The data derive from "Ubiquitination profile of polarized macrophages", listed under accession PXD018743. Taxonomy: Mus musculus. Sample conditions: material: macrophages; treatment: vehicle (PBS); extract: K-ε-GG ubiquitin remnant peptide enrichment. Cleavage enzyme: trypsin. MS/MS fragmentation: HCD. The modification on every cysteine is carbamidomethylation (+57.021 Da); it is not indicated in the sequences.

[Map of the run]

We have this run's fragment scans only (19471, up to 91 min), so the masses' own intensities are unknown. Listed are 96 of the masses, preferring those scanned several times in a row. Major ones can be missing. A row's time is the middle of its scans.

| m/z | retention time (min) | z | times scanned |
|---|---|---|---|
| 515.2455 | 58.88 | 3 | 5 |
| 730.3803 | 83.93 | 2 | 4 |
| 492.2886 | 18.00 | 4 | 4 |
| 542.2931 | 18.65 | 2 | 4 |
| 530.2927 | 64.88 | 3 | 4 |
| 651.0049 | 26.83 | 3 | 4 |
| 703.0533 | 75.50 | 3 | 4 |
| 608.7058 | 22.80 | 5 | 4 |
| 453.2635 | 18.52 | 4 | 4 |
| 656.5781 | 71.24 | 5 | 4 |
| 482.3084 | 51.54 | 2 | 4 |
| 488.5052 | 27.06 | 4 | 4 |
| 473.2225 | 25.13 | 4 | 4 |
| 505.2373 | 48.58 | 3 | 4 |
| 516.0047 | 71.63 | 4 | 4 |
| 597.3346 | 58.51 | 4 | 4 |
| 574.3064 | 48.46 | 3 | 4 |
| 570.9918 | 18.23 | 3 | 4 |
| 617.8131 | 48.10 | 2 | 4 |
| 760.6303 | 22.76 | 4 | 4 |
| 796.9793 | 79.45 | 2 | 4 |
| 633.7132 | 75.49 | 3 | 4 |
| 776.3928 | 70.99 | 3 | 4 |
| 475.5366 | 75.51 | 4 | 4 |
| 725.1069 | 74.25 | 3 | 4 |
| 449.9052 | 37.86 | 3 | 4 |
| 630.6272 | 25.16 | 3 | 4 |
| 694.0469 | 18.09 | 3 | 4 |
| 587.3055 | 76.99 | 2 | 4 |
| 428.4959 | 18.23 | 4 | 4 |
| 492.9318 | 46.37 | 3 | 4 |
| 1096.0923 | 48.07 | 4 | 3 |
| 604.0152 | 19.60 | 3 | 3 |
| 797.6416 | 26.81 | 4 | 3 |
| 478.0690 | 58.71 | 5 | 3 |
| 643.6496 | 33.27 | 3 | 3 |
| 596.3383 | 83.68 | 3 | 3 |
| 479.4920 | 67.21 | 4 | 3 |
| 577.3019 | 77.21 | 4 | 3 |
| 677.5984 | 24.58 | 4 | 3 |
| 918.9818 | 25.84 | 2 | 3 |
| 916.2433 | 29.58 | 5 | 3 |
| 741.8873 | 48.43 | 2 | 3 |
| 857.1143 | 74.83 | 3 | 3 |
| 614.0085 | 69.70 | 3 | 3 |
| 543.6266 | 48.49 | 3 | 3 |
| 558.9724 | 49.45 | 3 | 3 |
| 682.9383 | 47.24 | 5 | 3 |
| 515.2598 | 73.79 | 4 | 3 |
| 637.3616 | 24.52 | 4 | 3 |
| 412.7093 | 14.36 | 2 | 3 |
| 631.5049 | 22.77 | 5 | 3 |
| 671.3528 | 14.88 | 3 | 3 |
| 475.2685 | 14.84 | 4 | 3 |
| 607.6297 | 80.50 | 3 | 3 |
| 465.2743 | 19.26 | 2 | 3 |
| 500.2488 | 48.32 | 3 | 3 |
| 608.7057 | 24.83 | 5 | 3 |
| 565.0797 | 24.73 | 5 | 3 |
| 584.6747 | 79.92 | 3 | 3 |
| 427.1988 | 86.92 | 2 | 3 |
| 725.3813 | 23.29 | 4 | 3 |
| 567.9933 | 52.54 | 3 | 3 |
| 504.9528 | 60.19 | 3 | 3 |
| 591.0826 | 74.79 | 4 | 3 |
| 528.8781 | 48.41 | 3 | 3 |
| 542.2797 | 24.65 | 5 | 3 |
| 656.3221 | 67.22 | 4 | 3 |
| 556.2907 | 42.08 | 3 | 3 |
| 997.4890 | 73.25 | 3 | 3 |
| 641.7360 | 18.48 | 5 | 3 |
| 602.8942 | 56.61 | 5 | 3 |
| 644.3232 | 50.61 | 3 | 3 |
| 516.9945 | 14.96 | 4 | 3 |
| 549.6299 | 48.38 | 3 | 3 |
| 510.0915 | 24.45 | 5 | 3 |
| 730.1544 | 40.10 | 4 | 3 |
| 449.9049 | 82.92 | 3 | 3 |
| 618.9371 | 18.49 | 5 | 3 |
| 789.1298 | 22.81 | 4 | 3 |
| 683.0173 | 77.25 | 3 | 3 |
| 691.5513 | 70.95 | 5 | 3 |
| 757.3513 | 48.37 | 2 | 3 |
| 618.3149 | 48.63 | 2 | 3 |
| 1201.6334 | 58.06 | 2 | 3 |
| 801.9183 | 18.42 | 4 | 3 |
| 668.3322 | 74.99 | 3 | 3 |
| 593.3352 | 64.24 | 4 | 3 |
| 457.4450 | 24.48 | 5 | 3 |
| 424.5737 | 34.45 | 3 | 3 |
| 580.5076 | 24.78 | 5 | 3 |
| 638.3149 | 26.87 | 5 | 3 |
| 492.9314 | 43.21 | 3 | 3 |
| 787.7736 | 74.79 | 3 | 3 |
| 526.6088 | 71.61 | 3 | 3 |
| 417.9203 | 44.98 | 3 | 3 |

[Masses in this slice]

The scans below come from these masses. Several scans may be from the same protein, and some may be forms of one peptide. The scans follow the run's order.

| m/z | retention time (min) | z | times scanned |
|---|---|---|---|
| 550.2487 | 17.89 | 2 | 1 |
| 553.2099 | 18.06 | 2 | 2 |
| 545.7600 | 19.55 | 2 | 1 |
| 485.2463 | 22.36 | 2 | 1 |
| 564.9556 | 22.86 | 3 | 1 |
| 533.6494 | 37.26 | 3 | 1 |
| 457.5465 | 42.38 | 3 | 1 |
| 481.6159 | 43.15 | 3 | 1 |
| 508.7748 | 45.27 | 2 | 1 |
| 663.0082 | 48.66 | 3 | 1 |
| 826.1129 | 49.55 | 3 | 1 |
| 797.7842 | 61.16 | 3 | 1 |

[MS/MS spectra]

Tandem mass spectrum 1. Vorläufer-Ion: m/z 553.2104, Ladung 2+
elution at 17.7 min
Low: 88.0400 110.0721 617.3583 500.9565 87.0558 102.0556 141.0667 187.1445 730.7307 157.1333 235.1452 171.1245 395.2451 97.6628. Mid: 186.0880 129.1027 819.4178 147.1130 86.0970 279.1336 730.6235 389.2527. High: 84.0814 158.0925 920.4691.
Candidates, best first: unidentified

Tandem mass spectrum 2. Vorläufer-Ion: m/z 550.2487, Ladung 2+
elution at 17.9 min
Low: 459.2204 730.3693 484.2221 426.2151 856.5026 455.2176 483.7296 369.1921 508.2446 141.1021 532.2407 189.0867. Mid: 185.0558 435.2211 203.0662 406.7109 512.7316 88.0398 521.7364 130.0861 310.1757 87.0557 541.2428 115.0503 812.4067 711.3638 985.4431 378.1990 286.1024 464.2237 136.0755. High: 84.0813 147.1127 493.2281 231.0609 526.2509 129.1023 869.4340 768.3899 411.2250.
Candidates, best first: {"DDTK[GG]DTYK": "very strong"}
Protein: Class E basic helix-loop-helix protein 41 (Bhlhe41, Q99PV5)
Labelled peaks:
- 147.1127: y1+
- 310.1757: y2+
- 411.2250: y3+
- 526.2509: y4+
- 768.3899: y5+
- 869.4340: y6+
- 435.2211: y6++
- 231.0609: b2+
- 129.1023: y1-H2O+
- 130.0861: y1-NH3+
- 508.2446: y4-H2O+
- 426.2151: y6-H2O++
- 483.7296: y7-H2O++
- 484.2221: y7-NH3++
- 88.0398: a1+
- 203.0662: a2+
- 541.2428: prec-H2O++
- 459.2204: int DTK[GG]
- 84.0813: immonium K-NH3
- 136.0755: immonium Y

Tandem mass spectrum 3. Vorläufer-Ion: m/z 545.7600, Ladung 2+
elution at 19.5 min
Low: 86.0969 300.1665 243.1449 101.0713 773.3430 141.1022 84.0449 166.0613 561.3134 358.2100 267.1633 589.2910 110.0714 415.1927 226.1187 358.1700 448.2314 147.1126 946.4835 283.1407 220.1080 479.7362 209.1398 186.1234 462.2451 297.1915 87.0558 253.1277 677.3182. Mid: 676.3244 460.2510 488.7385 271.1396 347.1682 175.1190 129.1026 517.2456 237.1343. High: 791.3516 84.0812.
Candidates, best first: {"GK[GG]DSELGDR": "very strong"}
Protein: Structural maintenance of chromosomes flexible hinge domain-containing protein 1 (Smchd1, Q6P5D8)
Labelled peaks:
- 175.1190: y1+
- 347.1682: y3+
- 460.2510: y4+
- 589.2910: y5+
- 676.3244: y6+
- 791.3516: y7+
- 517.2456: y8++
- 300.1665: b2+
- 415.1927: b3+
- 773.3430: y7-H2O+
- 283.1407: b2-NH3+
- 358.1700: int K[GG]D
- 84.0449: immonium E-H2O
- 86.0969: immonium L/I

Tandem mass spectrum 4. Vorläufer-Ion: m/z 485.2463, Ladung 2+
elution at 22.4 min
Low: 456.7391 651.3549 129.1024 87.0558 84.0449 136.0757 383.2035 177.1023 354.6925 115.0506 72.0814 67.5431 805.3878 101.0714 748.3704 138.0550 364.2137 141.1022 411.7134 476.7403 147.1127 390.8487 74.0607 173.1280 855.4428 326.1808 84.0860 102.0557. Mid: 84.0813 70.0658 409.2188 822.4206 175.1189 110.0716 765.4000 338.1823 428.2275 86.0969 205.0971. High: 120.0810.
Candidates, best first: {"FGNK[GG]AYR": "very strong"}
Protein: Serine/threonine-protein phosphatase 2A activator (Ptpa, P58389)
Labelled peaks:
- 175.1189: y1+
- 338.1823: y2+
- 409.2188: y3+
- 651.3549: y4+
- 326.1808: y4++
- 765.4000: y5+
- 383.2035: y5++
- 822.4206: y6+
- 411.7134: y6++
- 205.0971: b2+
- 748.3704: y5-NH3+
- 805.3878: y6-NH3+
- 177.1023: a2+
- 428.2275: int NK[GG]A
- 87.0558: immonium N
- 120.0810: immonium F
- 136.0757: immonium Y

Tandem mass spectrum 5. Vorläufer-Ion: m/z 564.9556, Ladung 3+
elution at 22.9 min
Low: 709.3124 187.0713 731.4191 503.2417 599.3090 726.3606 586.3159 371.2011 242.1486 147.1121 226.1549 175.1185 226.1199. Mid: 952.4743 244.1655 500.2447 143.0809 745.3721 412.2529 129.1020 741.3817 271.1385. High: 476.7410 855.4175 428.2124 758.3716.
Candidates, best first: {"AAVK[GG]QEPPGDSSPAPK": "very strong"}
Protein: Class E basic helix-loop-helix protein 41 (Bhlhe41, Q99PV5)
Labelled peaks:
- 147.1121: y1+
- 244.1655: y2+
- 412.2529: y4+
- 586.3159: y6+
- 758.3716: y8+
- 855.4175: y9+
- 428.2124: y9++
- 952.4743: y10+
- 476.7410: y10++
- 726.3606: y13++
- 143.0809: b2+
- 242.1486: b3+
- 741.3817: b6+
- 371.2011: b6++
- 129.1020: y1-H2O+
- 226.1549: y2-H2O+
- 500.2447: int K[GG]QE
- 599.3090: int VK[GG]QE

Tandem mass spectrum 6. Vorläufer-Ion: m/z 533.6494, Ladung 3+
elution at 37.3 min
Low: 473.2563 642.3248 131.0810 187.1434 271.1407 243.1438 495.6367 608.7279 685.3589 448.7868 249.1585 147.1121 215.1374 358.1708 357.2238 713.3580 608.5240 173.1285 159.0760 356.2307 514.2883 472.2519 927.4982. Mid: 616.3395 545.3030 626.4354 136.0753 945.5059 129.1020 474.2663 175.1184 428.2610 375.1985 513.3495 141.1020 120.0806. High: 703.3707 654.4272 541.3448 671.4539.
Candidates, best first: {"RTVALIK[GG]SAAVAER": "very strong"}
Protein: E3 ubiquitin-protein ligase TRIM47 (Trim47, Q8C0E3)
Labelled peaks:
- 175.1184: y1+
- 375.1985: y3+
- 474.2663: y4+
- 545.3030: y5+
- 616.3395: y6+
- 703.3707: y7+
- 945.5059: y8+
- 473.2563: y8++
- 357.2238: b3+
- 428.2610: b4+
- 541.3448: b5+
- 654.4272: b6+
- 448.7868: b7++
- 358.1708: y3-NH3+
- 685.3589: y7-H2O+
- 927.4982: y8-H2O+
- 513.3495: a5+
- 626.4354: a6+
- 131.0810: int SA-CO
- 159.0760: int SA
- 356.2307: int IK[GG]
- 472.2519: int K[GG]SAA

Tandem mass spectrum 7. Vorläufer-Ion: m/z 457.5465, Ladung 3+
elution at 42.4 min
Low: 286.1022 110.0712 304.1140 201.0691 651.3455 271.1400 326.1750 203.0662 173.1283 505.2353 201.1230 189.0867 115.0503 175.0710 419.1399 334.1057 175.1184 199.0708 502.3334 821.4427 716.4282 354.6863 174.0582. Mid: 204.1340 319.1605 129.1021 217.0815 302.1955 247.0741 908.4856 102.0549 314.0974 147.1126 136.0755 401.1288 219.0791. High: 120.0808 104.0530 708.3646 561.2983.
Candidates, best first: {"MDSESLFK[GG]DGK": "very strong"}
Protein: Mannose-1-phosphate guanylyltransferase regulatory subunit alpha (Gmppa, Q922H4)
Labelled peaks:
- 147.1126: y1+
- 204.1340: y2+
- 319.1605: y3+
- 561.2983: y4+
- 708.3646: y5+
- 354.6863: y5++
- 821.4427: y6+
- 908.4856: y7+
- 247.0741: b2+
- 334.1057: b3+
- 129.1021: y1-H2O+
- 219.0791: a2+
- 173.1283: int SL-CO
- 175.0710: int DS-CO
- 189.0867: int SE-CO
- 199.0708: int SE-H2O
- 201.1230: int SL
- 203.0662: int DS
- 217.0815: int SE
- 286.1022: int SES-H2O
- 304.1140: int SES
- 419.1399: int DSES
- 505.2353: int FK[GG]D
- 102.0549: immonium E
- 104.0530: immonium M
- 120.0808: immonium F

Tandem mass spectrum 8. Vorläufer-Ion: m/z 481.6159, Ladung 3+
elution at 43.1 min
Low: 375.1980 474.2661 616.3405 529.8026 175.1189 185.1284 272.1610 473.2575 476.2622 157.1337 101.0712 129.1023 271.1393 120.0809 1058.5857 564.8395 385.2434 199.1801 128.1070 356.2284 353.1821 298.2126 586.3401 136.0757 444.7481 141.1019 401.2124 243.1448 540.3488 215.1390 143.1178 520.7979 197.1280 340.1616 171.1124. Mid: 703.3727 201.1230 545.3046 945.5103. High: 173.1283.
Relative to scan 6, the neutral mass is about 156.10 Da lighter. Shared peaks include scan 6's y1+, y3+, y4+, y5+, y6+, y7+, y8+ and y8++. Shifted by that mass: scan 6's b3+ to 201.1230 (b2+ here), b4+ to 272.1610 (b3+ here), b5+ to 385.2434 (b4+ here).
Candidates, best first: {"TVALIK[GG]SAAVAER": "very strong"}
Protein: E3 ubiquitin-protein ligase TRIM47 (Trim47, Q8C0E3)
Labelled peaks:
- 175.1189: y1+
- 375.1980: y3+
- 474.2661: y4+
- 545.3046: y5+
- 616.3405: y6+
- 703.3727: y7+
- 945.5103: y8+
- 473.2575: y8++
- 1058.5857: y9+
- 529.8026: y9++
- 586.3401: y10++
- 201.1230: b2+
- 272.1610: b3+
- 385.2434: b4+
- 520.7979: y9-H2O++
- 173.1283: a2+
- 143.1178: int VA-CO
- 157.1337: int AL-CO
- 171.1124: int VA
- 185.1284: int AL
- 298.2126: int ALI
- 356.2284: int IK[GG]
- 401.2124: int K[GG]SA
- 540.3488: int ALIK[GG]

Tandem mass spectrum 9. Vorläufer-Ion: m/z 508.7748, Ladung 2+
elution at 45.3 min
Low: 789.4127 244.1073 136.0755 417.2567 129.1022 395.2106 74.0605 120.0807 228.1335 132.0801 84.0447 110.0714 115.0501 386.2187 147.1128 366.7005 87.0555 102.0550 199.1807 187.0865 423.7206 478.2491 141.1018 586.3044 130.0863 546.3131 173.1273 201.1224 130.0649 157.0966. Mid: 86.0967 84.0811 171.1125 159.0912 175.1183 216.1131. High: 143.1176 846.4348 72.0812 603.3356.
Candidates, best first: {"AVGWWK[GG]R": "very strong"}
Protein: ADP-ribosylation factor-like protein 6-interacting protein 1 (Arl6ip1, Q9JKW0)
Labelled peaks:
- 175.1183: y1+
- 417.2567: y2+
- 603.3356: y3+
- 789.4127: y4+
- 395.2106: y4++
- 846.4348: y5+
- 423.7206: y5++
- 171.1125: b2+
- 228.1335: b3+
- 586.3044: y3-NH3+
- 143.1176: a2+
- 129.1022: int VG-CO
- 157.0966: int VG
- 216.1131: int GW-CO
- 244.1073: int GW
- 72.0812: immonium V
- 159.0912: immonium W

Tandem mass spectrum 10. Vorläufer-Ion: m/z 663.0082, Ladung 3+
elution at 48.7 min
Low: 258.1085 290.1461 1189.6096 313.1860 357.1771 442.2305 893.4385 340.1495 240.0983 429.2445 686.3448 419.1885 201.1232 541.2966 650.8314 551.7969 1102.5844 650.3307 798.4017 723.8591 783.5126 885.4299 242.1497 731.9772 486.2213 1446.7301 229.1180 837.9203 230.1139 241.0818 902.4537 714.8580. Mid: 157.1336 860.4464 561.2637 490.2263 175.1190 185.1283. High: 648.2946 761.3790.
Candidates, best first: {"ALQEVEQSK[GG]VLSAAEDR": "very strong"}
Protein: E3 ubiquitin-protein ligase TRIM47 (Trim47, Q8C0E3)
Labelled peaks:
- 175.1190: y1+
- 290.1461: y2+
- 419.1885: y3+
- 490.2263: y4+
- 561.2637: y5+
- 648.2946: y6+
- 761.3790: y7+
- 860.4464: y8+
- 1102.5844: y9+
- 551.7969: y9++
- 1189.6096: y10+
- 1446.7301: y12+
- 723.8591: y12++
- 837.9203: y14++
- 185.1283: b2+
- 313.1860: b3+
- 442.2305: b4+
- 541.2966: b5+
- 798.4017: b7+
- 885.4299: b8+
- 650.3307: y11-H2O++
- 650.8314: y11-NH3++
- 714.8580: y12-H2O++
- 893.4385: y15-NH3++
- 157.1336: a2+
- 201.1232: int LS
- 229.1180: int EV
- 230.1139: int SAA
- 240.0983: int QE-H2O
- 242.1497: int LQ
- 258.1085: int QE
- 357.1771: int QEV
- 429.2445: int SK[GG]V
- 486.2213: int QEVE

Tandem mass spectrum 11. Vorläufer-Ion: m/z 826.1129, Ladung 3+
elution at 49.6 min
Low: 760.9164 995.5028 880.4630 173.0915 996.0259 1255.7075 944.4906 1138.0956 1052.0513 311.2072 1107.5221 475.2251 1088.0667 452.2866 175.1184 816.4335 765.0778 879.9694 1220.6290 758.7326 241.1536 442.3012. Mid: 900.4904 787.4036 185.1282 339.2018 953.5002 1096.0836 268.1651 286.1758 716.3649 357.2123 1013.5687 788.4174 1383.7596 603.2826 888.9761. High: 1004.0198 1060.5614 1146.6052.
Candidates, best first: {"ALTALTEQQHQK[GG]IIALQNGER": "very strong"}
Protein: Class E basic helix-loop-helix protein 41 (Bhlhe41, Q99PV5)
Labelled peaks:
- 175.1184: y1+
- 475.2251: y4+
- 603.2826: y5+
- 716.3649: y6+
- 787.4036: y7+
- 900.4904: y8+
- 1013.5687: y9+
- 1255.7075: y10+
- 1383.7596: y11+
- 760.9164: y12++
- 888.9761: y14++
- 953.5002: y15++
- 1004.0198: y16++
- 1060.5614: y17++
- 1096.0836: y18++
- 1146.6052: y19++
- 185.1282: b2+
- 286.1758: b3+
- 357.2123: b4+
- 816.4335: y13-NH3++
- 879.9694: y14-H2O++
- 880.4630: y14-NH3++
- 944.4906: y15-H2O++
- 995.5028: y16-NH3++
- 1052.0513: y17-NH3++
- 1138.0956: y19-NH3++
- 268.1651: b3-H2O+
- 339.2018: b4-H2O+
- 452.2866: b5-H2O+
- 173.0915: int TA

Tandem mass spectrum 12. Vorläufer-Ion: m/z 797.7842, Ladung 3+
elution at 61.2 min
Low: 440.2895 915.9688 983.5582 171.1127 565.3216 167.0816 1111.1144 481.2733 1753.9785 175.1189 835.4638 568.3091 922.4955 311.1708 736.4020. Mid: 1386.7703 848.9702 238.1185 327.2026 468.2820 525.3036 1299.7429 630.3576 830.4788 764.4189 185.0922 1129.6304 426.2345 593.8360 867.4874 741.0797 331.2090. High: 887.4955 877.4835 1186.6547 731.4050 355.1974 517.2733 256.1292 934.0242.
Candidates, best first: {"VAPSAVLGPNVSIGK[GG]GVTIGEGVR": "very strong"}
Protein: Mannose-1-phosphate guanylyltransferase regulatory subunit alpha (Gmppa, Q922H4)
Labelled peaks:
- 175.1189: y1+
- 331.2090: y3+
- 517.2733: y5+
- 630.3576: y6+
- 731.4050: y7+
- 830.4788: y8+
- 887.4955: y9+
- 1129.6304: y10+
- 565.3216: y10++
- 1186.6547: y11+
- 593.8360: y11++
- 1299.7429: y12+
- 1386.7703: y13+
- 848.9702: y16++
- 877.4835: y17++
- 934.0242: y18++
- 983.5582: y19++
- 1111.1144: y22++
- 741.0797: y22+++
- 171.1127: b2+
- 355.1974: b4+
- 426.2345: b5+
- 525.3036: b6+
- 327.2026: a4+
- 167.0816: int PS-H2O
- 185.0922: int PS
- 238.1185: int APS-H2O
- 256.1292: int APS
- 311.1708: int PNV
- 468.2820: int PSAVL
- 568.3091: int PNVSIG

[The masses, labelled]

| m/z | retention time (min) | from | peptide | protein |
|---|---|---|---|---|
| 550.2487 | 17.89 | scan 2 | DDTK[GG]DTYK | Bhlhe41 |
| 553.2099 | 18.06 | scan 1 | unlabelled | - |
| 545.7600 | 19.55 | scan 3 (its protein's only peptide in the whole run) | GK[GG]DSELGDR | Smchd1 (rests on one peptide) |
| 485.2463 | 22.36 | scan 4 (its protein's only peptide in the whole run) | FGNK[GG]AYR | Ptpa (rests on one peptide) |
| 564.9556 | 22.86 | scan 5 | AAVK[GG]QEPPGDSSPAPK | Bhlhe41 |
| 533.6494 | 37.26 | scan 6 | RTVALIK[GG]SAAVAER | Trim47 |
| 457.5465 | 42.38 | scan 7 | MDSESLFK[GG]DGK | Gmppa |
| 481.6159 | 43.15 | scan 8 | TVALIK[GG]SAAVAER | Trim47 |
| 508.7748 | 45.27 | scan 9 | AVGWWK[GG]R | Arl6ip1 |
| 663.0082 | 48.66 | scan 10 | ALQEVEQSK[GG]VLSAAEDR | Trim47 |
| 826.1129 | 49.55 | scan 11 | ALTALTEQQHQK[GG]IIALQNGER | Bhlhe41 |
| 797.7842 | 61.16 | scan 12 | VAPSAVLGPNVSIGK[GG]GVTIGEGVR | Gmppa |

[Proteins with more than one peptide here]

- Scans 2, 5 and 11: 3 peptides of Class E basic helix-loop-helix protein 41 (Bhlhe41, Q99PV5). These scans cover residues 39-46, 98-118 and 237-252 of its 410 residues.
- Scans 6, 8 and 10: 3 peptides of E3 ubiquitin-protein ligase TRIM47 (Trim47, Q8C0E3). These scans cover residues 226-242 and 255-268 of its 641 residues.
- Scans 7 and 12: 2 peptides of Mannose-1-phosphate guanylyltransferase regulatory subunit alpha (Gmppa, Q922H4). These scans cover residues 295-318 and 369-379 of its 420 residues.